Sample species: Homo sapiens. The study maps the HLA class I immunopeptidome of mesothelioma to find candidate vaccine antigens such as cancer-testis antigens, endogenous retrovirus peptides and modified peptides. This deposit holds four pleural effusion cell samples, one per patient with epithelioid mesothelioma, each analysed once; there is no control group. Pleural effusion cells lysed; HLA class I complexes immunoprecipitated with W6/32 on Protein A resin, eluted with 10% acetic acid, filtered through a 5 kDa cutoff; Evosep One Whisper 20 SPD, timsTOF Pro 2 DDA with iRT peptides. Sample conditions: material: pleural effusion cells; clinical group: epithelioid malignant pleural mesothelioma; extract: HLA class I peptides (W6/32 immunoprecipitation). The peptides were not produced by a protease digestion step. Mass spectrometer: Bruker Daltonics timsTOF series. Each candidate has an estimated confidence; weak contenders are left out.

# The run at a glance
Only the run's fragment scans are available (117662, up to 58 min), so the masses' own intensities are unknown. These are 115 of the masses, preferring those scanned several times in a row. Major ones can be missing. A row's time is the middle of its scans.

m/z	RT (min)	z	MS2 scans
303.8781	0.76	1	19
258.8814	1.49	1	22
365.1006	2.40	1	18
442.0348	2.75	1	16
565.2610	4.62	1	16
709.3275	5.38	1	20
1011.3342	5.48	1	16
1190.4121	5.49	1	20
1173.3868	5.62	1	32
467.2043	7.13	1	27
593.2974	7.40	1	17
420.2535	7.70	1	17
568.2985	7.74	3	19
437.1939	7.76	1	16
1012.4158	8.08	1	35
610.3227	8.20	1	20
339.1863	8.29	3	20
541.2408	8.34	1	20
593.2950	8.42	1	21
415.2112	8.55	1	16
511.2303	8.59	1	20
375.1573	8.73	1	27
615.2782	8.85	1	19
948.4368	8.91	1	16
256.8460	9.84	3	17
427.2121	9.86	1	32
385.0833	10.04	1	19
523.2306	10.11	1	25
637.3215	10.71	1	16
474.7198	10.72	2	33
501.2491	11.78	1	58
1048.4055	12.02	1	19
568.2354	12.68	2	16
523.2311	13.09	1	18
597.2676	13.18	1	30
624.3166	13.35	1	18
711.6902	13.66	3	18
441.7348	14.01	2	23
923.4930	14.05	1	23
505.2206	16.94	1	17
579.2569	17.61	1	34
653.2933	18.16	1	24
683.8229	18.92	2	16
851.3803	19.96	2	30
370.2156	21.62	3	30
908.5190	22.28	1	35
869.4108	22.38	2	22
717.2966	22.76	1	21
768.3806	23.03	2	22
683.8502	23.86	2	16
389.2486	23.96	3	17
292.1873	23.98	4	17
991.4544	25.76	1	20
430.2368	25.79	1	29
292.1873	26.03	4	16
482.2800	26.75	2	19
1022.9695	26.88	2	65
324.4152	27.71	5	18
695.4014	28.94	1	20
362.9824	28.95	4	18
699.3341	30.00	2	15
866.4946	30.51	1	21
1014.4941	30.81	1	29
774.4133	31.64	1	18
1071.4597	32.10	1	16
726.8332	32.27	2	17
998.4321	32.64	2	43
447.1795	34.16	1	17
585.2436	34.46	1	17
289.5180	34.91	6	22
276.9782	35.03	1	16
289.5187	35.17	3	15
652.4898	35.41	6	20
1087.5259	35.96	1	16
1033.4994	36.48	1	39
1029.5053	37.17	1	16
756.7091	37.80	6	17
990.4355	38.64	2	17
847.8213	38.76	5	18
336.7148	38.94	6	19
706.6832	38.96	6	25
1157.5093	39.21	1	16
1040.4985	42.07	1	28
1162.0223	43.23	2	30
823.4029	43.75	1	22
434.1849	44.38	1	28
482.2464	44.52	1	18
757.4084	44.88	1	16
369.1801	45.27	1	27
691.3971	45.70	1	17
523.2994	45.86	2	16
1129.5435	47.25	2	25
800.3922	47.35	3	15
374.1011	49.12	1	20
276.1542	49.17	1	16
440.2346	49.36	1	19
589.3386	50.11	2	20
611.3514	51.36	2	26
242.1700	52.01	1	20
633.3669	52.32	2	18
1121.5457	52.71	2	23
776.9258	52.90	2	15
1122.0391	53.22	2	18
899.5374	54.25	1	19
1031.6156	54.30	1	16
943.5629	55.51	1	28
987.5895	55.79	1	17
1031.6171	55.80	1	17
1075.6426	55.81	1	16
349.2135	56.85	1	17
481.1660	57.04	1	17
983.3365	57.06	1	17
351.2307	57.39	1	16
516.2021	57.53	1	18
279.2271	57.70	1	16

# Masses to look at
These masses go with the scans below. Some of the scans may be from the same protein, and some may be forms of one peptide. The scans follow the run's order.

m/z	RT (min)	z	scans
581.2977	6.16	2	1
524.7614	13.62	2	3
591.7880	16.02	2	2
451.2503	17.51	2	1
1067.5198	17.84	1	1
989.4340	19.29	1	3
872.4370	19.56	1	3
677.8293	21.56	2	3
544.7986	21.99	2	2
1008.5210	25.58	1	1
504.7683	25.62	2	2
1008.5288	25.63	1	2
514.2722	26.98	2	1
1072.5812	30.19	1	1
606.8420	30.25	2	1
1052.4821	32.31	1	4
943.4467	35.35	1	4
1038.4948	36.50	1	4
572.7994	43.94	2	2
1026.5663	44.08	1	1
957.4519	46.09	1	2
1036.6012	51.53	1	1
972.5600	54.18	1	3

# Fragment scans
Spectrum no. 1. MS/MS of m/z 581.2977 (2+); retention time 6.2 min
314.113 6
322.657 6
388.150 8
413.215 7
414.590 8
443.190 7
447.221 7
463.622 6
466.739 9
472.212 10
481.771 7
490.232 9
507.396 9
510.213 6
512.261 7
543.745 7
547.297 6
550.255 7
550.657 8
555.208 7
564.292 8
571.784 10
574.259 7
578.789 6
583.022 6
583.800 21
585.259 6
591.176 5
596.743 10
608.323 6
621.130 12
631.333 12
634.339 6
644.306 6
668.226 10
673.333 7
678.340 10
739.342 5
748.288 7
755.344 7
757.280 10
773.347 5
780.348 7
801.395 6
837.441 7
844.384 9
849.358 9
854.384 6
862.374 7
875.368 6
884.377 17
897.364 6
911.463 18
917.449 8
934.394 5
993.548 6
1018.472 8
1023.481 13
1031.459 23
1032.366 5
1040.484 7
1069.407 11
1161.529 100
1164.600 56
Top candidate: no reliable match

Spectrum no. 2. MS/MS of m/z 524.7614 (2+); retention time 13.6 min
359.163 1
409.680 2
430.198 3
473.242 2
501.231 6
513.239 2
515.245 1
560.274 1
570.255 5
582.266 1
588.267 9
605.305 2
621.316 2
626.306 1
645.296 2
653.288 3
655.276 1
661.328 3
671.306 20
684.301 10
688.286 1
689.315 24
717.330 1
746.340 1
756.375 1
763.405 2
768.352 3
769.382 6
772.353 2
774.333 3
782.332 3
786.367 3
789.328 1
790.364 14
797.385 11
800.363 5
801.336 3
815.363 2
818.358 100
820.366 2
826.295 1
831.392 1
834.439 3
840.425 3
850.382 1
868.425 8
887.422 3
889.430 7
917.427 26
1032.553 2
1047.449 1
Top candidate: REGSASTEVL [very high]
Source protein: U5 small nuclear ribonucleoprotein 200 kDa helicase (SNRNP200, O75643)
Fragment assignments:
359.163 1 ?
409.680 2 b8++
430.198 3 b4
473.242 2 a5
501.231 6 b5
513.239 2 ?
515.245 1 ?
560.274 1 a6
570.255 5 b6-H2O
582.266 1 ?
588.267 9 b6
605.305 2 ?
621.316 2 ?
626.306 1 ?
645.296 2 ?
653.288 3 ?
655.276 1 ?
661.328 3 a7
671.306 20 b7-H2O
684.301 10 ?
688.286 1 ?
689.315 24 b7
717.330 1 ?
746.340 1 ?
756.375 1 ?
763.405 2 ?
768.352 3 ?
769.382 6 ?
772.353 2 ?
774.333 3 ?
782.332 3 ?
786.367 3 ?
789.328 1 ?
790.364 14 a8
797.385 11 ?
800.363 5 b8-H2O
801.336 3 b8-NH3
815.363 2 ?
818.358 100 b8
820.366 2 ?
826.295 1 ?
831.392 1 ?
834.439 3 ?
840.425 3 ?
850.382 1 ?
868.425 8 ?
887.422 3 ?
889.430 7 a9
917.427 26 b9
1032.553 2 ?
1047.449 1 ?

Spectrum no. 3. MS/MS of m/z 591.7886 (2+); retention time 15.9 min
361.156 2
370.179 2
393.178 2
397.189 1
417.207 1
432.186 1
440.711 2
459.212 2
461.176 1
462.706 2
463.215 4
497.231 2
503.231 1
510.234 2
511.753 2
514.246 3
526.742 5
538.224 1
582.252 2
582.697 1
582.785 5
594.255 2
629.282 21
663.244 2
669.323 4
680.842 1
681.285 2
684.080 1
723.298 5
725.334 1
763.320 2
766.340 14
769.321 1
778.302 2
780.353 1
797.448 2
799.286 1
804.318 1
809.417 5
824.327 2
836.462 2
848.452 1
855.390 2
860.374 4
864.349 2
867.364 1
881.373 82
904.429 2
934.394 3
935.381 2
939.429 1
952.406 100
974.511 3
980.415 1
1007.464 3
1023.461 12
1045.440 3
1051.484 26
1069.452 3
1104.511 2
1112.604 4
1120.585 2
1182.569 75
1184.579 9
Top candidate: REIDDHDAVL [very high]
Source protein: Beta-galactoside alpha-2,6-sialyltransferase 1 (ST6GAL1, P15907)
Fragment assignments:
361.156 2 ?
370.179 2 ?
393.178 2 ?
397.189 1 ?
417.207 1 ?
432.186 1 b7-H2O++
440.711 2 ?
459.212 2 ?
461.176 1 ?
462.706 2 ?
463.215 4 ?
497.231 2 b4-NH3
503.231 1 ?
510.234 2 ?
511.753 2 ?
514.246 3 b4
526.742 5 ?
538.224 1 ?
582.252 2 ?
582.697 1 ?
582.785 5 precursor-H2O++
594.255 2 ?
629.282 21 b5
663.244 2 ?
669.323 4 y6
680.842 1 ?
681.285 2 ?
684.080 1 ?
723.298 5 ?
725.334 1 ?
763.320 2 ?
766.340 14 b6
769.321 1 ?
778.302 2 ?
780.353 1 ?
797.448 2 ?
799.286 1 ?
804.318 1 ?
809.417 5 ?
824.327 2 ?
836.462 2 ?
848.452 1 ?
855.390 2 ?
860.374 4 ?
864.349 2 b7-NH3
867.364 1 ?
881.373 82 b7
904.429 2 ?
934.394 3 b8-H2O
935.381 2 b8-NH3
939.429 1 ?
952.406 100 b8
974.511 3 ?
980.415 1 ?
1007.464 3 ?
1023.461 12 ?
1045.440 3 ?
1051.484 26 b9
1069.452 3 ?
1104.511 2 ?
1112.604 4 ?
1120.585 2 ?
1182.569 75 precursor
1184.579 9 ?

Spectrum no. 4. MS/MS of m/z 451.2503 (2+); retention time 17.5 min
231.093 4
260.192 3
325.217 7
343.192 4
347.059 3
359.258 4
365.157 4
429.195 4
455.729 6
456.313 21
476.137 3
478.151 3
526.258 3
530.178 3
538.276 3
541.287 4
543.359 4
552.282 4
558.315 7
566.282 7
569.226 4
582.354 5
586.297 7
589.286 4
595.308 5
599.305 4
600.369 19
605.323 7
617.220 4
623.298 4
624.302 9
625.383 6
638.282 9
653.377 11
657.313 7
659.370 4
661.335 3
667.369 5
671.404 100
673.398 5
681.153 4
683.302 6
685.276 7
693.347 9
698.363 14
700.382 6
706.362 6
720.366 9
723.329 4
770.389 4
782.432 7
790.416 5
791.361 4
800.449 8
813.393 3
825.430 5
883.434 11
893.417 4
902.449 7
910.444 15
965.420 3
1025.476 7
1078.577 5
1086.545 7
Top candidate: TEAGSPVKL [very high]
Source protein: Z-DNA-binding protein 1 (ZBP1, Q9H171)
Fragment assignments:
231.093 4 b2
260.192 3 y2
325.217 7 internal PVK
343.192 4 ?
347.059 3 ?
359.258 4 y3
365.157 4 ?
429.195 4 ?
455.729 6 ?
456.313 21 y4
476.137 3 ?
478.151 3 ?
526.258 3 ?
530.178 3 ?
538.276 3 ?
541.287 4 ?
543.359 4 y5
552.282 4 ?
558.315 7 ?
566.282 7 ?
569.226 4 ?
582.354 5 y6-H2O
586.297 7 ?
589.286 4 ?
595.308 5 ?
599.305 4 ?
600.369 19 y6
605.323 7 ?
617.220 4 ?
623.298 4 ?
624.302 9 b7-H2O
625.383 6 ?
638.282 9 ?
653.377 11 y7-H2O
657.313 7 ?
659.370 4 ?
661.335 3 ?
667.369 5 ?
671.404 100 y7
673.398 5 ?
681.153 4 ?
683.302 6 ?
685.276 7 ?
693.347 9 ?
698.363 14 ?
700.382 6 ?
706.362 6 ?
720.366 9 ?
723.329 4 ?
770.389 4 b8
782.432 7 y8-H2O
790.416 5 ?
791.361 4 ?
800.449 8 y8
813.393 3 ?
825.430 5 ?
883.434 11 ?
893.417 4 ?
902.449 7 ?
910.444 15 ?
965.420 3 ?
1025.476 7 ?
1078.577 5 ?
1086.545 7 ?
Probably co-isolated: QISDPDVRHTW, 3+, precursor 451.89. Ions: y4 599.31, y5 698.36, y6 813.39, y7 910.44, y8 1025.48

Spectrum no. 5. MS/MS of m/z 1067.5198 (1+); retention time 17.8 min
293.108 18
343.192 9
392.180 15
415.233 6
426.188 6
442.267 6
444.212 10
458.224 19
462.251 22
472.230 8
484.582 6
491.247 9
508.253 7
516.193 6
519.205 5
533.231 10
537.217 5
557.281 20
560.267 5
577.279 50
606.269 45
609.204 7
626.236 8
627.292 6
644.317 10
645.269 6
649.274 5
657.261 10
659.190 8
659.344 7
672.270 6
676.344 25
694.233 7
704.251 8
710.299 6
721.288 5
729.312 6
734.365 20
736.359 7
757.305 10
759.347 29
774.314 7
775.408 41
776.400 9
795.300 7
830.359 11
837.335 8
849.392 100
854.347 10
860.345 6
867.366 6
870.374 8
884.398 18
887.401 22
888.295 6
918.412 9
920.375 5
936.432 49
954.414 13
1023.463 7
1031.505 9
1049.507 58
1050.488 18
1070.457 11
Top candidate: YEVVDKDSI [very high]
Source protein: U5 small nuclear ribonucleoprotein 200 kDa helicase (SNRNP200, O75643)
Fragment assignments:
293.108 18 b2
343.192 9 internal VDK
392.180 15 b3
415.233 6 ?
426.188 6 ?
442.267 6 internal VVDK
444.212 10 ?
458.224 19 internal VDKD
462.251 22 y4
472.230 8 ?
484.582 6 ?
491.247 9 b4
508.253 7 ?
516.193 6 ?
519.205 5 ?
533.231 10 ?
537.217 5 ?
557.281 20 ?
560.267 5 ?
577.279 50 y5
606.269 45 b5
609.204 7 ?
626.236 8 ?
627.292 6 ?
644.317 10 ?
645.269 6 ?
649.274 5 ?
657.261 10 ?
659.190 8 ?
659.344 7 ?
672.270 6 ?
676.344 25 y6
694.233 7 ?
704.251 8 ?
710.299 6 ?
721.288 5 ?
729.312 6 ?
734.365 20 b6
736.359 7 ?
757.305 10 ?
759.347 29 ?
774.314 7 ?
775.408 41 y7
776.400 9 y7 isotope
795.300 7 ?
830.359 11 ?
837.335 8 ?
849.392 100 b7
854.347 10 ?
860.345 6 ?
867.366 6 ?
870.374 8 ?
884.398 18 ?
887.401 22 ?
888.295 6 ?
918.412 9 b8-H2O
920.375 5 ?
936.432 49 b8
954.414 13 ?
1023.463 7 ?
1031.505 9 ?
1049.507 58 precursor-H2O
1050.488 18 precursor-NH3
1070.457 11 ?
Probably co-isolated: ITDLNSDQY, 1+, precursor 1068.48. Ions: b5 557.28, y5 626.24, b6 644.32, b7 759.35, y7 854.35, b8 887.40

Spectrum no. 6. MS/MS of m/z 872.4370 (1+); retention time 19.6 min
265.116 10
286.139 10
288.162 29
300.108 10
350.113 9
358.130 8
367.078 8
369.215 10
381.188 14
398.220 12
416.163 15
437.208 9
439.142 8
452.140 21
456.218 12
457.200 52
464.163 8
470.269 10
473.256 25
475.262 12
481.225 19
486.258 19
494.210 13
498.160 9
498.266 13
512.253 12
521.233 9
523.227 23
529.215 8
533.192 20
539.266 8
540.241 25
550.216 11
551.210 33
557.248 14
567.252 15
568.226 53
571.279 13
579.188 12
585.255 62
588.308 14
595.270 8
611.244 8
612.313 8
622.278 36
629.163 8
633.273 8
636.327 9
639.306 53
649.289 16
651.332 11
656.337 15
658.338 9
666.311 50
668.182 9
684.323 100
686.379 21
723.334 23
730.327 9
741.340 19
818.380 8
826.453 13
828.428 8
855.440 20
Top candidate: GEVNGQVGL [high]
Source protein: Intersectin-1 (ITSN1, Q15811)
Fragment assignments:
265.116 10 ?
286.139 10 b3
288.162 29 ?
300.108 10 ?
350.113 9 ?
358.130 8 ?
367.078 8 ?
369.215 10 ?
381.188 14 ?
398.220 12 ?
416.163 15 ?
437.208 9 ?
439.142 8 ?
452.140 21 ?
456.218 12 ?
457.200 52 b5
464.163 8 ?
470.269 10 ?
473.256 25 y5
475.262 12 ?
481.225 19 ?
486.258 19 ?
494.210 13 ?
498.160 9 ?
498.266 13 ?
512.253 12 ?
521.233 9 ?
523.227 23 ?
529.215 8 ?
533.192 20 ?
539.266 8 ?
540.241 25 ?
550.216 11 ?
551.210 33 ?
557.248 14 ?
567.252 15 b6-H2O
568.226 53 b6-NH3
571.279 13 ?
579.188 12 ?
585.255 62 b6
588.308 14 ?
595.270 8 ?
611.244 8 ?
612.313 8 ?
622.278 36 ?
629.163 8 ?
633.273 8 ?
636.327 9 ?
639.306 53 ?
649.289 16 ?
651.332 11 ?
656.337 15 a7
658.338 9 ?
666.311 50 b7-H2O
668.182 9 ?
684.323 100 b7
686.379 21 y7
723.334 23 b8-H2O
730.327 9 ?
741.340 19 b8
818.380 8 ?
826.453 13 ?
828.428 8 ?
855.440 20 ?

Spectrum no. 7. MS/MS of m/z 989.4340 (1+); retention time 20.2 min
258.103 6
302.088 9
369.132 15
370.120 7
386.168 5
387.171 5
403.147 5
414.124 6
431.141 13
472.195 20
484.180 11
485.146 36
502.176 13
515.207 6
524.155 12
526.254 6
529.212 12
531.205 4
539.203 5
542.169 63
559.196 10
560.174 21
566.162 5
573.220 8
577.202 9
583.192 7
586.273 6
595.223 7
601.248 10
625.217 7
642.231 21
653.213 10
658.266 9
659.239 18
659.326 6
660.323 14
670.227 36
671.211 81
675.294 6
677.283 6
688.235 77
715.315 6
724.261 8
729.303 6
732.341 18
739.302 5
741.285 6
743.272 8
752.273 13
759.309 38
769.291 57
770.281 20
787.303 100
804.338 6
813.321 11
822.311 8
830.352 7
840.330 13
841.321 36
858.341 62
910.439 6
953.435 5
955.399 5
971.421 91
Top candidate: QEEDGEVAL [very high]
Source protein: Protein scribble homolog (SCRIB, Q14160)
Fragment assignments:
258.103 6 b2
302.088 9 ?
369.132 15 ?
370.120 7 ?
386.168 5 ?
387.171 5 ?
403.147 5 ?
414.124 6 ?
431.141 13 internal EEDG
472.195 20 ?
484.180 11 ?
485.146 36 b4-NH3
502.176 13 b4
515.207 6 ?
524.155 12 ?
526.254 6 ?
529.212 12 ?
531.205 4 a5
539.203 5 ?
542.169 63 b5-NH3
559.196 10 b5
560.174 21 ?
566.162 5 ?
573.220 8 ?
577.202 9 ?
583.192 7 ?
586.273 6 ?
595.223 7 ?
601.248 10 ?
625.217 7 ?
642.231 21 ?
653.213 10 ?
658.266 9 ?
659.239 18 ?
659.326 6 ?
660.323 14 ?
670.227 36 b6-H2O
671.211 81 b6-NH3
675.294 6 ?
677.283 6 ?
688.235 77 b6
715.315 6 ?
724.261 8 ?
729.303 6 ?
732.341 18 y7
739.302 5 ?
741.285 6 ?
743.272 8 ?
752.273 13 ?
759.309 38 a7
769.291 57 b7-H2O
770.281 20 b7-NH3
787.303 100 b7
804.338 6 ?
813.321 11 ?
822.311 8 ?
830.352 7 a8
840.330 13 b8-H2O
841.321 36 b8-NH3
858.341 62 b8
910.439 6 ?
953.435 5 ?
955.399 5 ?
971.421 91 precursor-H2O

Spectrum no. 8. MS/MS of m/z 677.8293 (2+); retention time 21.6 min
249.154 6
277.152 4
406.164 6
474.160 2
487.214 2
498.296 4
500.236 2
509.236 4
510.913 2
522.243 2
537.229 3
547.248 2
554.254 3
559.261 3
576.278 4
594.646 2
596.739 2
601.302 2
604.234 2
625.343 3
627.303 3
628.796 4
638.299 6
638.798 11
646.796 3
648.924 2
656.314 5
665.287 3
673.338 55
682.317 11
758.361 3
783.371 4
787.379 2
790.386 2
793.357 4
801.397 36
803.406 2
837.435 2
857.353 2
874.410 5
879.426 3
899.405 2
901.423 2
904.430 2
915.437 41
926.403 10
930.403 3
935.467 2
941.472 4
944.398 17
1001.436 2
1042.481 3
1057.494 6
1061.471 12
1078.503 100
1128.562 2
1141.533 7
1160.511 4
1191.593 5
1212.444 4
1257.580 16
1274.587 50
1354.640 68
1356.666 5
Top candidate: YIYNQPRQSW [very high]
Source protein: Ubiquitin carboxyl-terminal hydrolase 28 (USP28, Q96RU2)
Fragment assignments:
249.154 6 a2
277.152 4 b2
406.164 6 internal YNQ
474.160 2 ?
487.214 2 ?
498.296 4 ?
500.236 2 ?
509.236 4 ?
510.913 2 ?
522.243 2 ?
537.229 3 b4-NH3
547.248 2 ?
554.254 3 b4
559.261 3 y4-NH3
576.278 4 y4
594.646 2 ?
596.739 2 ?
601.302 2 ?
604.234 2 ?
625.343 3 ?
627.303 3 ?
628.796 4 ?
638.299 6 ?
638.798 11 ?
646.796 3 ?
648.924 2 ?
656.314 5 y5-NH3
665.287 3 b5-NH3
673.338 55 y5
682.317 11 b5
758.361 3 ?
783.371 4 ?
787.379 2 ?
790.386 2 ?
793.357 4 ?
801.397 36 y6
803.406 2 ?
837.435 2 ?
857.353 2 ?
874.410 5 ?
879.426 3 ?
899.405 2 ?
901.423 2 ?
904.430 2 ?
915.437 41 y7
926.403 10 ?
930.403 3 ?
935.467 2 b7
941.472 4 ?
944.398 17 ?
1001.436 2 ?
1042.481 3 ?
1057.494 6 ?
1061.471 12 y8-NH3
1078.503 100 y8
1128.562 2 ?
1141.533 7 ?
1160.511 4 ?
1191.593 5 y9
1212.444 4 ?
1257.580 16 ?
1274.587 50 ?
1354.640 68 precursor
1356.666 5 ?

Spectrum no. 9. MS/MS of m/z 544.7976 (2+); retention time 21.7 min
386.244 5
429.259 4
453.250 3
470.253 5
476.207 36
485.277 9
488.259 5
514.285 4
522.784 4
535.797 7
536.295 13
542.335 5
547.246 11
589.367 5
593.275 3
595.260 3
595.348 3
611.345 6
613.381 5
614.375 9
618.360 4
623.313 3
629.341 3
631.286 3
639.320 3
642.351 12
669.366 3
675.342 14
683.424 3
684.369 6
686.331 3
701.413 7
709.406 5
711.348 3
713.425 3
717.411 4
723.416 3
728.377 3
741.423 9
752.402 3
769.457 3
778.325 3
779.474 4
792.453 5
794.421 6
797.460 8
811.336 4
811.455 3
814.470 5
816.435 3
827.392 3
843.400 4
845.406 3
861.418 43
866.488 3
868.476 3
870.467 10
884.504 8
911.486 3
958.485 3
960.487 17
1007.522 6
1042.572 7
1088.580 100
Top candidate: KVWKAPSSW [very high]
Source protein: BRCA1-associated RING domain protein 1 (BARD1, Q99728)
Fragment assignments:
386.244 5 ?
429.259 4 ?
453.250 3 ?
470.253 5 ?
476.207 36 y4
485.277 9 internal VWKA
488.259 5 ?
514.285 4 ?
522.784 4 ?
535.797 7 precursor-H2O++
536.295 13 ?
542.335 5 b4
547.246 11 y5
589.367 5 ?
593.275 3 ?
595.260 3 ?
595.348 3 ?
611.345 6 ?
613.381 5 b5
614.375 9 ?
618.360 4 ?
623.313 3 ?
629.341 3 ?
631.286 3 ?
639.320 3 ?
642.351 12 ?
669.366 3 ?
675.342 14 y6
683.424 3 ?
684.369 6 ?
686.331 3 ?
701.413 7 ?
709.406 5 ?
711.348 3 ?
713.425 3 ?
717.411 4 ?
723.416 3 ?
728.377 3 ?
741.423 9 ?
752.402 3 ?
769.457 3 a7
778.325 3 ?
779.474 4 ?
792.453 5 ?
794.421 6 ?
797.460 8 b7
811.336 4 ?
811.455 3 ?
814.470 5 ?
816.435 3 ?
827.392 3 ?
843.400 4 y7-H2O
845.406 3 ?
861.418 43 y7
866.488 3 b8-H2O
868.476 3 ?
870.467 10 ?
884.504 8 b8
911.486 3 ?
958.485 3 ?
960.487 17 y8
1007.522 6 ?
1042.572 7 ?
1088.580 100 precursor

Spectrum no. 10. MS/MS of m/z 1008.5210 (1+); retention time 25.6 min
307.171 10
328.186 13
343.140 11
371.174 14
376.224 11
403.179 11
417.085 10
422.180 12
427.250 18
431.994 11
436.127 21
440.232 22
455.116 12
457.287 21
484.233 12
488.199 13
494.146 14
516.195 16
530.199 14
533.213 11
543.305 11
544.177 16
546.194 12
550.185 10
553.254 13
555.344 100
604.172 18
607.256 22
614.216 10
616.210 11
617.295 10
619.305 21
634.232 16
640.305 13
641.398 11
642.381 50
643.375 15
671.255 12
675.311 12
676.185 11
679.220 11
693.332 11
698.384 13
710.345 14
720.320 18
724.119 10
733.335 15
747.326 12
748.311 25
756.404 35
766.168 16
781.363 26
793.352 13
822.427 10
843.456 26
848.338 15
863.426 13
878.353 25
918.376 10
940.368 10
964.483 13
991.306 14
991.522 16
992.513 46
Top candidate: KVLDVSNSF [very high]
Source protein: 26S proteasome non-ATPase regulatory subunit 7 (PSMD7, P51665)
Fragment assignments:
307.171 10 ?
328.186 13 internal VLD
343.140 11 ?
371.174 14 ?
376.224 11 ?
403.179 11 ?
417.085 10 ?
422.180 12 ?
427.250 18 internal VLDV
431.994 11 ?
436.127 21 ?
440.232 22 ?
455.116 12 ?
457.287 21 ?
484.233 12 ?
488.199 13 ?
494.146 14 ?
516.195 16 ?
530.199 14 ?
533.213 11 ?
543.305 11 ?
544.177 16 ?
546.194 12 ?
550.185 10 ?
553.254 13 y5
555.344 100 b5
604.172 18 ?
607.256 22 ?
614.216 10 ?
616.210 11 ?
617.295 10 ?
619.305 21 ?
634.232 16 ?
640.305 13 ?
641.398 11 ?
642.381 50 b6
643.375 15 b6 isotope
671.255 12 ?
675.311 12 ?
676.185 11 ?
679.220 11 ?
693.332 11 ?
698.384 13 ?
710.345 14 ?
720.320 18 ?
724.119 10 ?
733.335 15 ?
747.326 12 ?
748.311 25 ?
756.404 35 b7
766.168 16 ?
781.363 26 y7
793.352 13 ?
822.427 10 ?
843.456 26 b8
848.338 15 ?
863.426 13 y8-NH3
878.353 25 ?
918.376 10 ?
940.368 10 ?
964.483 13 ?
991.306 14 ?
991.522 16 precursor-NH3
992.513 46 ?

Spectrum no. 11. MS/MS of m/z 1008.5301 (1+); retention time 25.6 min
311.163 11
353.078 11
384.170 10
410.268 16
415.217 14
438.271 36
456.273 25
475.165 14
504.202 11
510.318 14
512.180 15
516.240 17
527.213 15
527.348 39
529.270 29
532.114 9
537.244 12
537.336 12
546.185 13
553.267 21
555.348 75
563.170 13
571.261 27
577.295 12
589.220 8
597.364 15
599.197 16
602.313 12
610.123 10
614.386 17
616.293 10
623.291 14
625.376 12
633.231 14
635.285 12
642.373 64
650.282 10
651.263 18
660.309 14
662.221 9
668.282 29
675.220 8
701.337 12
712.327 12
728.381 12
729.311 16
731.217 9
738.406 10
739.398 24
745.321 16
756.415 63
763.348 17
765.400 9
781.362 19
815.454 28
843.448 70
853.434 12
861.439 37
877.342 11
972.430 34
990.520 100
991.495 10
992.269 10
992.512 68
Same precursor as scan 10 and at about the same time. Recurring here: scan 10's b5, b6, b7, b8 and y7.
Top candidate: KVLDVSNSF [very high]
Source protein: 26S proteasome non-ATPase regulatory subunit 7 (PSMD7, P51665)
Fragment assignments:
311.163 11 ?
353.078 11 ?
384.170 10 ?
410.268 16 ?
415.217 14 internal LDVS
438.271 36 b4-H2O
456.273 25 b4
475.165 14 ?
504.202 11 ?
510.318 14 ?
512.180 15 ?
516.240 17 ?
527.213 15 ?
527.348 39 a5
529.270 29 ?
532.114 9 ?
537.244 12 ?
537.336 12 b5-H2O
546.185 13 ?
553.267 21 ?
555.348 75 b5
563.170 13 ?
571.261 27 ?
577.295 12 ?
589.220 8 ?
597.364 15 ?
599.197 16 ?
602.313 12 ?
610.123 10 ?
614.386 17 a6
616.293 10 ?
623.291 14 ?
625.376 12 ?
633.231 14 ?
635.285 12 ?
642.373 64 b6
650.282 10 ?
651.263 18 y6-NH3
660.309 14 ?
662.221 9 ?
668.282 29 y6
675.220 8 ?
701.337 12 ?
712.327 12 ?
728.381 12 ?
729.311 16 ?
731.217 9 ?
738.406 10 b7-H2O
739.398 24 b7-NH3
745.321 16 ?
756.415 63 b7
763.348 17 y7-H2O
765.400 9 ?
781.362 19 y7
815.454 28 a8
843.448 70 b8
853.434 12 ?
861.439 37 ?
877.342 11 ?
972.430 34 ?
990.520 100 precursor-H2O
991.495 10 precursor-NH3
992.269 10 ?
992.512 68 ?

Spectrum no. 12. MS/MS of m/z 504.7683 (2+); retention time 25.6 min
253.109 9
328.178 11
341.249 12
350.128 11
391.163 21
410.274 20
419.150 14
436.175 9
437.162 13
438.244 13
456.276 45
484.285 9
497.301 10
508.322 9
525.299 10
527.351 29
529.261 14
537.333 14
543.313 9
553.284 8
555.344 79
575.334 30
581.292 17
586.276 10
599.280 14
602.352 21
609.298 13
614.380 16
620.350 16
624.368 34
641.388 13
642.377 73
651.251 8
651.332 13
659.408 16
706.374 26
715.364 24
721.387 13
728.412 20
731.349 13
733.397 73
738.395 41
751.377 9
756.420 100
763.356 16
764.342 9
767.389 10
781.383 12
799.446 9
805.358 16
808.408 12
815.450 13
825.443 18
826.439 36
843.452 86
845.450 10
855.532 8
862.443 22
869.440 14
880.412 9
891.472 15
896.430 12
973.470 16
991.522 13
Same neutral mass as scan 11, at another charge and at about the same time. Shared peaks include that scan's b4, b5, b6, b7 and b8.
Top candidate: KVLDVSNSF [very high]
Source protein: 26S proteasome non-ATPase regulatory subunit 7 (PSMD7, P51665)
Fragment assignments:
253.109 9 y2
328.178 11 internal VLD
341.249 12 b3
350.128 11 y3-NH3
391.163 21 ?
410.274 20 ?
419.150 14 ?
436.175 9 y4-H2O
437.162 13 y4-NH3
438.244 13 ?
456.276 45 b4
484.285 9 ?
497.301 10 ?
508.322 9 ?
525.299 10 ?
527.351 29 a5
529.261 14 ?
537.333 14 b5-H2O
543.313 9 ?
553.284 8 ?
555.344 79 b5
575.334 30 ?
581.292 17 ?
586.276 10 ?
599.280 14 ?
602.352 21 ?
609.298 13 ?
614.380 16 a6
620.350 16 ?
624.368 34 b6-H2O
641.388 13 ?
642.377 73 b6
651.251 8 y6-NH3
651.332 13 ?
659.408 16 ?
706.374 26 ?
715.364 24 ?
721.387 13 ?
728.412 20 a7
731.349 13 ?
733.397 73 ?
738.395 41 b7-H2O
751.377 9 ?
756.420 100 b7
763.356 16 y7-H2O
764.342 9 y7-NH3
767.389 10 ?
781.383 12 y7
799.446 9 ?
805.358 16 ?
808.408 12 ?
815.450 13 a8
825.443 18 b8-H2O
826.439 36 b8-NH3
843.452 86 b8
845.450 10 ?
855.532 8 ?
862.443 22 y8-H2O
869.440 14 ?
880.412 9 y8
891.472 15 ?
896.430 12 ?
973.470 16 ?
991.522 13 ?

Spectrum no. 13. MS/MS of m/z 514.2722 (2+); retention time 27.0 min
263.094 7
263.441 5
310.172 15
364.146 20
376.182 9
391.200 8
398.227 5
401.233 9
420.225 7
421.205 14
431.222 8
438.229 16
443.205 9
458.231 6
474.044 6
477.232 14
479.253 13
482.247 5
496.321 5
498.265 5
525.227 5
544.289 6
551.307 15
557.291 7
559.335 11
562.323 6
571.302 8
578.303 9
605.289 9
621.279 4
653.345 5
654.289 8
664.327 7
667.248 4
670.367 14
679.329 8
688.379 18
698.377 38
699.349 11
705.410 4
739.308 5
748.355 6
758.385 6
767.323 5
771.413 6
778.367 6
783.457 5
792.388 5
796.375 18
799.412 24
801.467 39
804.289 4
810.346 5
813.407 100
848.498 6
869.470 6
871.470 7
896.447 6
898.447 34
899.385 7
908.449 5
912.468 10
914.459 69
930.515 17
Top candidate: LESFLQKY [high]
Source protein: DNA polymerase nu (POLN, Q7Z5Q5)
Fragment assignments:
263.094 7 ?
263.441 5 ?
310.172 15 y2
364.146 20 internal ESF
376.182 9 ?
391.200 8 ?
398.227 5 ?
401.233 9 ?
420.225 7 y3-H2O
421.205 14 y3-NH3
431.222 8 ?
438.229 16 y3
443.205 9 ?
458.231 6 ?
474.044 6 ?
477.232 14 b4
479.253 13 ?
482.247 5 ?
496.321 5 ?
498.265 5 ?
525.227 5 ?
544.289 6 ?
551.307 15 y4
557.291 7 ?
559.335 11 ?
562.323 6 ?
571.302 8 ?
578.303 9 ?
605.289 9 ?
621.279 4 ?
653.345 5 ?
654.289 8 ?
664.327 7 ?
667.248 4 ?
670.367 14 ?
679.329 8 ?
688.379 18 ?
698.377 38 y5
699.349 11 ?
705.410 4 ?
739.308 5 ?
748.355 6 ?
758.385 6 ?
767.323 5 ?
771.413 6 ?
778.367 6 ?
783.457 5 ?
792.388 5 ?
796.375 18 ?
799.412 24 ?
801.467 39 ?
804.289 4 ?
810.346 5 ?
813.407 100 ?
848.498 6 ?
869.470 6 ?
871.470 7 ?
896.447 6 y7-H2O
898.447 34 ?
899.385 7 ?
908.449 5 ?
912.468 10 ?
914.459 69 y7
930.515 17 ?

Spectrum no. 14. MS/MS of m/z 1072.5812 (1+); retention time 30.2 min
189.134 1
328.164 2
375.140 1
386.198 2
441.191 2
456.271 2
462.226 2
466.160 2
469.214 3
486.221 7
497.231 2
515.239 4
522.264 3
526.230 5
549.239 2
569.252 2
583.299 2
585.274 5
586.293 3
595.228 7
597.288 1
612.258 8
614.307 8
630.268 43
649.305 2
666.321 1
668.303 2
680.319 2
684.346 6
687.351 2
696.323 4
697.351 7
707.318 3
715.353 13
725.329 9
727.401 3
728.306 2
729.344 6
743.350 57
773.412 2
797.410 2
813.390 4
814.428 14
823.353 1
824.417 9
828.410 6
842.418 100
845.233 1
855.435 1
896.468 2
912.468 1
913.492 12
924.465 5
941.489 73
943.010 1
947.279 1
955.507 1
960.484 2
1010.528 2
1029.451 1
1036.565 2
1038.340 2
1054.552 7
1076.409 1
Top candidate: KEQEDIVVL [very high]
Source protein: Intersectin-1 (ITSN1, Q15811)
Fragment assignments:
189.134 1 ?
328.164 2 ?
375.140 1 ?
386.198 2 b3
441.191 2 ?
456.271 2 ?
462.226 2 ?
466.160 2 ?
469.214 3 ?
486.221 7 internal QEDI
497.231 2 b4-H2O
515.239 4 b4
522.264 3 ?
526.230 5 ?
549.239 2 ?
569.252 2 ?
583.299 2 ?
585.274 5 ?
586.293 3 ?
595.228 7 ?
597.288 1 ?
612.258 8 b5-H2O
614.307 8 ?
630.268 43 b5
649.305 2 ?
666.321 1 ?
668.303 2 ?
680.319 2 ?
684.346 6 ?
687.351 2 ?
696.323 4 ?
697.351 7 ?
707.318 3 ?
715.353 13 a6
725.329 9 b6-H2O
727.401 3 ?
728.306 2 ?
729.344 6 ?
743.350 57 b6
773.412 2 ?
797.410 2 ?
813.390 4 ?
814.428 14 a7
823.353 1 ?
824.417 9 b7-H2O
828.410 6 ?
842.418 100 b7
845.233 1 ?
855.435 1 ?
896.468 2 ?
912.468 1 ?
913.492 12 a8
924.465 5 b8-NH3
941.489 73 b8
943.010 1 ?
947.279 1 ?
955.507 1 ?
960.484 2 ?
1010.528 2 ?
1029.451 1 ?
1036.565 2 ?
1038.340 2 ?
1054.552 7 precursor-H2O
1076.409 1 ?

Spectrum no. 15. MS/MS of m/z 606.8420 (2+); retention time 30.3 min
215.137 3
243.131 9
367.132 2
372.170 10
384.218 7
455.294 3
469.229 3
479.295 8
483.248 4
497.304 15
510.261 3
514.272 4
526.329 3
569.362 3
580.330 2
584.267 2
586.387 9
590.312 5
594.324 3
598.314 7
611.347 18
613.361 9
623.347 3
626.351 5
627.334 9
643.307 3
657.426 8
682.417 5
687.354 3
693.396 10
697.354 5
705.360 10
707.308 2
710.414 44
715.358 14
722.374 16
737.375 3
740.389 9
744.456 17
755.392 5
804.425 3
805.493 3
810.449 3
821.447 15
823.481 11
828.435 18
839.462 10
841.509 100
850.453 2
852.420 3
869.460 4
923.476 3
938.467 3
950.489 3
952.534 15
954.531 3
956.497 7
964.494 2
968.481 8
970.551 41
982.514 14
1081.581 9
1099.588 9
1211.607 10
Top candidate: IEEPSAKINVL [very high]
Source protein: U5 small nuclear ribonucleoprotein 200 kDa helicase (SNRNP200, O75643)
Fragment assignments:
215.137 3 a2
243.131 9 b2
367.132 2 ?
372.170 10 b3
384.218 7 internal PSAK
455.294 3 internal KINV
469.229 3 b4
479.295 8 ?
483.248 4 b9-NH3++
497.304 15 internal PSAKI
510.261 3 ?
514.272 4 ?
526.329 3 ?
569.362 3 y5-NH3
580.330 2 ?
584.267 2 ?
586.387 9 y5
590.312 5 ?
594.324 3 ?
598.314 7 ?
611.347 18 internal PSAKIN
613.361 9 ?
623.347 3 ?
626.351 5 ?
627.334 9 ?
643.307 3 ?
657.426 8 y6
682.417 5 ?
687.354 3 ?
693.396 10 ?
697.354 5 ?
705.360 10 ?
707.308 2 ?
710.414 44 ?
715.358 14 ?
722.374 16 ?
737.375 3 b7-H2O
740.389 9 ?
744.456 17 y7
755.392 5 b7
804.425 3 ?
805.493 3 ?
810.449 3 ?
821.447 15 ?
823.481 11 ?
828.435 18 ?
839.462 10 ?
841.509 100 y8
850.453 2 b8-H2O
852.420 3 ?
869.460 4 ?
923.476 3 ?
938.467 3 ?
950.489 3 ?
952.534 15 y9-H2O
954.531 3 a9
956.497 7 ?
964.494 2 b9-H2O
968.481 8 ?
970.551 41 y9
982.514 14 b9
1081.581 9 b10
1099.588 9 y10
1211.607 10 ?

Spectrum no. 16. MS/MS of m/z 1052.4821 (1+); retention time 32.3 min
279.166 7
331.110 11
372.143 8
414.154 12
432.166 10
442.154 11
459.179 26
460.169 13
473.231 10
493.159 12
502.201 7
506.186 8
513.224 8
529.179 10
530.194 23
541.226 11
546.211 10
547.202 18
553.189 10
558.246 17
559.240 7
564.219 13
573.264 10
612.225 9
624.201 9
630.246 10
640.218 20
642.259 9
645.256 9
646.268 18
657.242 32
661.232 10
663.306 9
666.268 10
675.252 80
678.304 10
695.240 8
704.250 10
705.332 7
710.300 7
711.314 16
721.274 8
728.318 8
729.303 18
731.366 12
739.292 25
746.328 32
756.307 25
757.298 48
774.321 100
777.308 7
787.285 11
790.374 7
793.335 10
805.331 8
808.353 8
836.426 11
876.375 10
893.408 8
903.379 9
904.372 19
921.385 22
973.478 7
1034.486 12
Top candidate: SESQDQVFL [very high]
Source protein: Integrator complex subunit 1 (INTS1, Q8N201)
Fragment assignments:
279.166 7 y2
331.110 11 ?
372.143 8 internal QDQ
414.154 12 b4-H2O
432.166 10 b4
442.154 11 ?
459.179 26 internal SQDQ
460.169 13 internal ESQD
473.231 10 ?
493.159 12 ?
502.201 7 ?
506.186 8 ?
513.224 8 ?
529.179 10 b5-H2O
530.194 23 ?
541.226 11 ?
546.211 10 ?
547.202 18 b5
553.189 10 ?
558.246 17 ?
559.240 7 ?
564.219 13 ?
573.264 10 ?
612.225 9 ?
624.201 9 ?
630.246 10 ?
640.218 20 ?
642.259 9 ?
645.256 9 ?
646.268 18 ?
657.242 32 b6-H2O
661.232 10 ?
663.306 9 ?
666.268 10 ?
675.252 80 b6
678.304 10 ?
695.240 8 ?
704.250 10 ?
705.332 7 ?
710.300 7 ?
711.314 16 ?
721.274 8 ?
728.318 8 ?
729.303 18 ?
731.366 12 y6-H2O
739.292 25 ?
746.328 32 a7
756.307 25 b7-H2O
757.298 48 b7-NH3
774.321 100 b7
777.308 7 ?
787.285 11 ?
790.374 7 ?
793.335 10 ?
805.331 8 ?
808.353 8 ?
836.426 11 y7
876.375 10 ?
893.408 8 ?
903.379 9 b8-H2O
904.372 19 b8-NH3
921.385 22 b8
973.478 7 ?
1034.486 12 precursor-H2O

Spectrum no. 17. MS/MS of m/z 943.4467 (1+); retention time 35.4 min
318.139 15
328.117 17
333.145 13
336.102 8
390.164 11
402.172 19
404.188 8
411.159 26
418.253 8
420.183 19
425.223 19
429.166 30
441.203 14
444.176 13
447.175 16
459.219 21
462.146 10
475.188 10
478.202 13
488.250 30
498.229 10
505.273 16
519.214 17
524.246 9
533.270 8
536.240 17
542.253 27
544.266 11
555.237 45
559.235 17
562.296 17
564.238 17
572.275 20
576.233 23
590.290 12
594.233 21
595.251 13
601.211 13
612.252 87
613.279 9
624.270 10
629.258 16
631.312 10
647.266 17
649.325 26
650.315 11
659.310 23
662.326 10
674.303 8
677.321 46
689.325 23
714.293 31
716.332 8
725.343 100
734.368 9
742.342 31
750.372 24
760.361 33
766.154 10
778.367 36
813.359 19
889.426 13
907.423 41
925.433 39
Top candidate: FAIGGSGSTF [very high]
Source protein: Proteasome subunit beta type-9 (PSMB9, P28065)
Fragment assignments:
318.139 15 ?
328.117 17 ?
333.145 13 ?
336.102 8 ?
390.164 11 ?
402.172 19 ?
404.188 8 ?
411.159 26 ?
418.253 8 ?
420.183 19 ?
425.223 19 ?
429.166 30 ?
441.203 14 ?
444.176 13 ?
447.175 16 ?
459.219 21 ?
462.146 10 ?
475.188 10 ?
478.202 13 ?
488.250 30 ?
498.229 10 ?
505.273 16 a6
519.214 17 ?
524.246 9 ?
533.270 8 b6
536.240 17 ?
542.253 27 ?
544.266 11 ?
555.237 45 y6
559.235 17 ?
562.296 17 a7
564.238 17 ?
572.275 20 b7-H2O
576.233 23 ?
590.290 12 b7
594.233 21 ?
595.251 13 ?
601.211 13 ?
612.252 87 y7
613.279 9 ?
624.270 10 ?
629.258 16 ?
631.312 10 ?
647.266 17 ?
649.325 26 a8
650.315 11 ?
659.310 23 b8-H2O
662.326 10 ?
674.303 8 ?
677.321 46 b8
689.325 23 ?
714.293 31 ?
716.332 8 ?
725.343 100 y8
734.368 9 ?
742.342 31 ?
750.372 24 a9
760.361 33 b9-H2O
766.154 10 ?
778.367 36 b9
813.359 19 ?
889.426 13 ?
907.423 41 ?
925.433 39 precursor-H2O

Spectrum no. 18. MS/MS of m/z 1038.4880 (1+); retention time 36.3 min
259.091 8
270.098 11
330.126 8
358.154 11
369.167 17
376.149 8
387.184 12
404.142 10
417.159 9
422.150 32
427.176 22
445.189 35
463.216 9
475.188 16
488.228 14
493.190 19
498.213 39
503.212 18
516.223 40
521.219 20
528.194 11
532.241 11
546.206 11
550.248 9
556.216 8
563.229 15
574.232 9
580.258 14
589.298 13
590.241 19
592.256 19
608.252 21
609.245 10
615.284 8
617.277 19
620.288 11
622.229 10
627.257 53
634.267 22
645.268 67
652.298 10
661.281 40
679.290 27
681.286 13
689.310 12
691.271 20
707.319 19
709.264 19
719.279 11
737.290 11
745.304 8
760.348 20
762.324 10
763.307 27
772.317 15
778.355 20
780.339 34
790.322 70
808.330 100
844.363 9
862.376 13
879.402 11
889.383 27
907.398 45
Top candidate: AESVEEYVL [very high]
Source protein: Integrator complex subunit 1 (INTS1, Q8N201)
Fragment assignments:
259.091 8 ?
270.098 11 ?
330.126 8 ?
358.154 11 internal VEE
369.167 17 ?
376.149 8 ?
387.184 12 b4
404.142 10 internal EEY-H2O
417.159 9 ?
422.150 32 internal EEY
427.176 22 ?
445.189 35 internal ESVE
463.216 9 ?
475.188 16 ?
488.228 14 a5
493.190 19 ?
498.213 39 b5-H2O
503.212 18 ?
516.223 40 b5
521.219 20 internal VEEY
528.194 11 ?
532.241 11 ?
546.206 11 ?
550.248 9 ?
556.216 8 ?
563.229 15 ?
574.232 9 ?
580.258 14 ?
589.298 13 ?
590.241 19 ?
592.256 19 ?
608.252 21 ?
609.245 10 ?
615.284 8 ?
617.277 19 a6
620.288 11 ?
622.229 10 ?
627.257 53 b6-H2O
634.267 22 ?
645.268 67 b6
652.298 10 ?
661.281 40 ?
679.290 27 ?
681.286 13 ?
689.310 12 ?
691.271 20 ?
707.319 19 ?
709.264 19 ?
719.279 11 ?
737.290 11 ?
745.304 8 ?
760.348 20 ?
762.324 10 ?
763.307 27 ?
772.317 15 ?
778.355 20 ?
780.339 34 a7
790.322 70 b7-H2O
808.330 100 b7
844.363 9 ?
862.376 13 ?
879.402 11 a8
889.383 27 b8-H2O
907.398 45 b8

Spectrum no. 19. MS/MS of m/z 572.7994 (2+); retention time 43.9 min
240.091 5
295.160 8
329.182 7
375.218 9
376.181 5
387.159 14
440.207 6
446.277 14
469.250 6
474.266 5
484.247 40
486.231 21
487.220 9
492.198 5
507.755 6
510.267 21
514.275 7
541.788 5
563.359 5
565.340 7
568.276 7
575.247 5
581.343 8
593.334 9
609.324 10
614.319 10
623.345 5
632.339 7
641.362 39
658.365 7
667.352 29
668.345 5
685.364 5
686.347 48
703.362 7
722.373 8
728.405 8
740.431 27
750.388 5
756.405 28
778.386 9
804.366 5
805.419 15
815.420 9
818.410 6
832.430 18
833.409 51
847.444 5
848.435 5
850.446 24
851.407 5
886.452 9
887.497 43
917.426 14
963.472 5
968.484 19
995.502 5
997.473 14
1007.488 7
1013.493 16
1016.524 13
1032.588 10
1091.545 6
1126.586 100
Top candidate: QEFVKAFYL [very high]
Source protein: 26S proteasome non-ATPase regulatory subunit 7 (PSMD7, P51665)
Fragment assignments:
240.091 5 b2-H2O
295.160 8 y2
329.182 7 ?
375.218 9 ?
376.181 5 internal EFV
387.159 14 b3-H2O
440.207 6 ?
446.277 14 internal FVKA
469.250 6 ?
474.266 5 ?
484.247 40 ?
486.231 21 b4-H2O
487.220 9 b4-NH3
492.198 5 ?
507.755 6 ?
510.267 21 internal KAFY
514.275 7 ?
541.788 5 ?
563.359 5 ?
565.340 7 ?
568.276 7 ?
575.247 5 ?
581.343 8 ?
593.334 9 ?
609.324 10 ?
614.319 10 b5-H2O
623.345 5 ?
632.339 7 b5
641.362 39 y5
658.365 7 ?
667.352 29 ?
668.345 5 ?
685.364 5 b6-H2O
686.347 48 b6-NH3
703.362 7 b6
722.373 8 ?
728.405 8 ?
740.431 27 y6
750.388 5 ?
756.405 28 ?
778.386 9 ?
804.366 5 ?
805.419 15 ?
815.420 9 ?
818.410 6 ?
832.430 18 b7-H2O
833.409 51 b7-NH3
847.444 5 ?
848.435 5 ?
850.446 24 b7
851.407 5 ?
886.452 9 ?
887.497 43 y7
917.426 14 ?
963.472 5 ?
968.484 19 ?
995.502 5 b8-H2O
997.473 14 ?
1007.488 7 ?
1013.493 16 b8
1016.524 13 y8
1032.588 10 ?
1091.545 6 ?
1126.586 100 ?

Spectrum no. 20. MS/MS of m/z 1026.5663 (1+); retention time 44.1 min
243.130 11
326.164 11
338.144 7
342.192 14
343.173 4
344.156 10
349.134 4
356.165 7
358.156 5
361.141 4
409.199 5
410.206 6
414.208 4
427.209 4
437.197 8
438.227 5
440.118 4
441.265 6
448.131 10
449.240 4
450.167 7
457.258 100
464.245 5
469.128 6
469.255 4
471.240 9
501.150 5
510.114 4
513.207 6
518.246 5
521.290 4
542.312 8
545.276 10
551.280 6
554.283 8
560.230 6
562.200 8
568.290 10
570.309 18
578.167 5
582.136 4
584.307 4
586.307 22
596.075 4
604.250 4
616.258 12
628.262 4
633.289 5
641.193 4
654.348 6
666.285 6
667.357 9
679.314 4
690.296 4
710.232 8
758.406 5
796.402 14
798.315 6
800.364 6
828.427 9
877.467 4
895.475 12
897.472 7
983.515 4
Top candidate: LEVVEPEVL [very high]
Source protein: NBPF family member NBPF8 (NBPF8, Q3BBV2) (or a close relative)
Fragment assignments:
243.130 11 b2
326.164 11 internal VEP
338.144 7 ?
342.192 14 b3
343.173 4 ?
344.156 10 ?
349.134 4 ?
356.165 7 ?
358.156 5 ?
361.141 4 ?
409.199 5 ?
410.206 6 ?
414.208 4 ?
427.209 4 ?
437.197 8 ?
438.227 5 ?
440.118 4 ?
441.265 6 b4
448.131 10 ?
449.240 4 ?
450.167 7 ?
457.258 100 y4
464.245 5 ?
469.128 6 ?
469.255 4 ?
471.240 9 ?
501.150 5 ?
510.114 4 ?
513.207 6 ?
518.246 5 ?
521.290 4 ?
542.312 8 a5
545.276 10 ?
551.280 6 ?
554.283 8 ?
560.230 6 ?
562.200 8 ?
568.290 10 y5-H2O
570.309 18 b5
578.167 5 ?
582.136 4 ?
584.307 4 ?
586.307 22 y5
596.075 4 ?
604.250 4 ?
616.258 12 ?
628.262 4 ?
633.289 5 ?
641.193 4 ?
654.348 6 ?
666.285 6 ?
667.357 9 b6
679.314 4 ?
690.296 4 ?
710.232 8 ?
758.406 5 ?
796.402 14 b7
798.315 6 ?
800.364 6 ?
828.427 9 ?
877.467 4 b8-H2O
895.475 12 b8
897.472 7 ?
983.515 4 ?

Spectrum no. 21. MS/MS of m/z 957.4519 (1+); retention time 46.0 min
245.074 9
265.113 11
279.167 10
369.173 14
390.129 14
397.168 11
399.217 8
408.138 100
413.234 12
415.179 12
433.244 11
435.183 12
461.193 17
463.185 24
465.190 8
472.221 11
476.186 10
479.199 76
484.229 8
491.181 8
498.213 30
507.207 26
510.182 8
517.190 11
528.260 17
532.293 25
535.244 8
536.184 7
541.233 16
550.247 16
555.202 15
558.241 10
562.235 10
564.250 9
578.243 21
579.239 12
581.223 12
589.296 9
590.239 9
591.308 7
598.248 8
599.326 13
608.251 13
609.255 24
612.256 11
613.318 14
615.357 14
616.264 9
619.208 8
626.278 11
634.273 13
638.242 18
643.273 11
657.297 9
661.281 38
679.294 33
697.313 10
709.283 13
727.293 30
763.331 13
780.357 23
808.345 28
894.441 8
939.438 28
Top candidate: YEDVATFL [moderate]; alternatively YDEVTAFL [very low]
More than one peptide fits the precursor and some of the fragments.
Source protein: U5 small nuclear ribonucleoprotein 200 kDa helicase (SNRNP200, O75643), if the peptide is right
Fragment assignments (best match):
245.074 9 ?
265.113 11 ?
279.167 10 y2
369.173 14 ?
390.129 14 ?
397.168 11 ?
399.217 8 ?
408.138 100 b3
413.234 12 ?
415.179 12 internal EDVA
433.244 11 y4-H2O
435.183 12 ?
461.193 17 ?
463.185 24 ?
465.190 8 ?
472.221 11 ?
476.186 10 ?
479.199 76 ?
484.229 8 ?
491.181 8 ?
498.213 30 ?
507.207 26 b4
510.182 8 ?
517.190 11 ?
528.260 17 ?
532.293 25 ?
535.244 8 ?
536.184 7 ?
541.233 16 ?
550.247 16 a5
555.202 15 ?
558.241 10 ?
562.235 10 ?
564.250 9 ?
578.243 21 b5
579.239 12 b5 isotope
581.223 12 ?
589.296 9 ?
590.239 9 ?
591.308 7 ?
598.248 8 ?
599.326 13 ?
608.251 13 ?
609.255 24 ?
612.256 11 ?
613.318 14 ?
615.357 14 ?
616.264 9 ?
619.208 8 ?
626.278 11 ?
634.273 13 ?
638.242 18 ?
643.273 11 ?
657.297 9 ?
661.281 38 b6-H2O
679.294 33 b6
697.313 10 ?
709.283 13 ?
727.293 30 ?
763.331 13 ?
780.357 23 ?
808.345 28 b7-H2O
894.441 8 ?
939.438 28 precursor-H2O

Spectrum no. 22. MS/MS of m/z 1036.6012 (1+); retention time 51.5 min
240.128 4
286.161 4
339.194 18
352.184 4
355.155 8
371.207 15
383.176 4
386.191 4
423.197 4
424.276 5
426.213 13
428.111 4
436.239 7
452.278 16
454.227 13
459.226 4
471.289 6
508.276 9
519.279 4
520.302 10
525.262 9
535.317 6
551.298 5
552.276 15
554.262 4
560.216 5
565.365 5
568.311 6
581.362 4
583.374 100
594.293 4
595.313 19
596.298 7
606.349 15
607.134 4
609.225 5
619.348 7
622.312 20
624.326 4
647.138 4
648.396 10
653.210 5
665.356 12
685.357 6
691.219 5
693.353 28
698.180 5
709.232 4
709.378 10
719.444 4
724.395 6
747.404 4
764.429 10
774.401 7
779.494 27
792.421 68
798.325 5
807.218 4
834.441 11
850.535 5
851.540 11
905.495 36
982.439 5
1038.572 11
Top candidate: GEAPVPAAVLL [very high]
Source protein: Glutamate receptor ionotropic, NMDA 3B (GRIN3B, O60391)
Fragment assignments:
240.128 4 internal PAA
286.161 4 ?
339.194 18 internal VPAA
352.184 4 ?
355.155 8 b4
371.207 15 ?
383.176 4 ?
386.191 4 ?
423.197 4 ?
424.276 5 ?
426.213 13 ?
428.111 4 ?
436.239 7 ?
452.278 16 internal PAAVL
454.227 13 b5
459.226 4 ?
471.289 6 ?
508.276 9 ?
519.279 4 ?
520.302 10 ?
525.262 9 ?
535.317 6 internal PVPAAV
551.298 5 ?
552.276 15 ?
554.262 4 ?
560.216 5 ?
565.365 5 ?
568.311 6 ?
581.362 4 ?
583.374 100 y6
594.293 4 ?
595.313 19 ?
596.298 7 ?
606.349 15 ?
607.134 4 ?
609.225 5 ?
619.348 7 ?
622.312 20 b7
624.326 4 ?
647.138 4 ?
648.396 10 ?
653.210 5 ?
665.356 12 a8
685.357 6 ?
691.219 5 ?
693.353 28 b8
698.180 5 ?
709.232 4 ?
709.378 10 ?
719.444 4 ?
724.395 6 ?
747.404 4 ?
764.429 10 a9
774.401 7 b9-H2O
779.494 27 y8
792.421 68 b9
798.325 5 ?
807.218 4 ?
834.441 11 ?
850.535 5 y9
851.540 11 ?
905.495 36 b10
982.439 5 ?
1038.572 11 ?

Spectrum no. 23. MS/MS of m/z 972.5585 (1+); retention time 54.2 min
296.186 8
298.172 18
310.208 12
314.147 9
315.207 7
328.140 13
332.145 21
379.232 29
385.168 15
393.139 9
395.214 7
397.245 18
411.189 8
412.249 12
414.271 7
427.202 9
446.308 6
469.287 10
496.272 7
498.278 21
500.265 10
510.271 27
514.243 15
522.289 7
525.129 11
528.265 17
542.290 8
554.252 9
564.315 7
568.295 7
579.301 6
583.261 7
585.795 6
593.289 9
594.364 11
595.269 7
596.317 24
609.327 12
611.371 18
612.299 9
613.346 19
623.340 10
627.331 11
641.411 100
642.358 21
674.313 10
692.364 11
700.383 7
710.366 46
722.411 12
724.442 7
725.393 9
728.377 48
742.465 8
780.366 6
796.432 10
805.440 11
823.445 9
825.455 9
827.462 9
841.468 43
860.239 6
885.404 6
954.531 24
Top candidate: TETPVLSLL [very high]
Source protein: Glutamate receptor ionotropic, NMDA 3B (GRIN3B, O60391)
Fragment assignments:
296.186 8 ?
298.172 18 internal TPV
310.208 12 internal PVL
314.147 9 ?
315.207 7 ?
328.140 13 ?
332.145 21 b3
379.232 29 ?
385.168 15 ?
393.139 9 ?
395.214 7 ?
397.245 18 internal PVLS
411.189 8 b4-H2O
412.249 12 ?
414.271 7 ?
427.202 9 ?
446.308 6 ?
469.287 10 ?
496.272 7 ?
498.278 21 ?
500.265 10 a5
510.271 27 ?
514.243 15 ?
522.289 7 ?
525.129 11 ?
528.265 17 b5
542.290 8 ?
554.252 9 ?
564.315 7 ?
568.295 7 ?
579.301 6 ?
583.261 7 ?
585.795 6 ?
593.289 9 ?
594.364 11 ?
595.269 7 ?
596.317 24 ?
609.327 12 ?
611.371 18 ?
612.299 9 ?
613.346 19 ?
623.340 10 b6-H2O
627.331 11 ?
641.411 100 y6
642.358 21 ?
674.313 10 ?
692.364 11 ?
700.383 7 a7
710.366 46 b7-H2O
722.411 12 ?
724.442 7 y7-H2O
725.393 9 ?
728.377 48 b7
742.465 8 y7
780.366 6 ?
796.432 10 ?
805.440 11 ?
823.445 9 b8-H2O
825.455 9 ?
827.462 9 ?
841.468 43 b8
860.239 6 ?
885.404 6 ?
954.531 24 precursor-H2O

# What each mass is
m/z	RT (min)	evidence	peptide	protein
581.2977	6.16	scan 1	unknown	-
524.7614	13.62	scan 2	REGSASTEVL	SNRNP200
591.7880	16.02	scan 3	REIDDHDAVL	ST6GAL1
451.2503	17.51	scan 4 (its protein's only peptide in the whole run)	TEAGSPVKL	ZBP1 (rests on one peptide)
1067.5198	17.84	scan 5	YEVVDKDSI	SNRNP200
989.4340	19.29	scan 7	QEEDGEVAL	SCRIB
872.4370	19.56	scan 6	GEVNGQVGL	ITSN1
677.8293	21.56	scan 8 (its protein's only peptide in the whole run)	YIYNQPRQSW	USP28 (rests on one peptide)
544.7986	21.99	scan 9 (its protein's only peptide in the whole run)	KVWKAPSSW	BARD1 (rests on one peptide)
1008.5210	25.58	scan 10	KVLDVSNSF	PSMD7
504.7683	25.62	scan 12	KVLDVSNSF	PSMD7
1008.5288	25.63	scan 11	KVLDVSNSF	PSMD7
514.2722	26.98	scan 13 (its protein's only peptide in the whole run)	LESFLQKY	POLN (rests on one peptide)
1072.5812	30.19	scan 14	KEQEDIVVL	ITSN1
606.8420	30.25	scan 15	IEEPSAKINVL	SNRNP200
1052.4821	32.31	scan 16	SESQDQVFL	INTS1
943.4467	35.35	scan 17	FAIGGSGSTF	PSMB9
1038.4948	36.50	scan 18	AESVEEYVL	INTS1
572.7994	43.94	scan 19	QEFVKAFYL	PSMD7
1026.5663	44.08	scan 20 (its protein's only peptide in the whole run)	LEVVEPEVL	NBPF8 (or a close relative) (rests on one peptide)
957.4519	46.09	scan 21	YEDVATFL (uncertain)	SNRNP200, if the peptide is right
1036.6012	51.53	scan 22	GEAPVPAAVLL	GRIN3B
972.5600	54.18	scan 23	TETPVLSLL	GRIN3B

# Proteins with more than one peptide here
- Scans 2, 5 and 15: 3 peptides of U5 small nuclear ribonucleoprotein 200 kDa helicase (SNRNP200, O75643). These scans cover residues 753-762, 1052-1062 and 2021-2029 of its 2136 residues. Scan 21 may belong here too.
- Scans 6 and 14: 2 peptides of Intersectin-1 (ITSN1, Q15811). These scans cover residues 463-471 and 1195-1203 of its 1721 residues.
- Scans 10, 11, 12 and 19: 2 peptides of 26S proteasome non-ATPase regulatory subunit 7 (PSMD7, P51665). These scans cover residues 46-54 and 243-251 of its 324 residues.
- Scans 16 and 18: 2 peptides of Integrator complex subunit 1 (INTS1, Q8N201). These scans cover residues 322-330 and 1144-1152 of its 2190 residues.
- Scans 22 and 23: 2 peptides of Glutamate receptor ionotropic, NMDA 3B (GRIN3B, O60391). These scans cover residues 123-131 and 228-238 of its 1043 residues.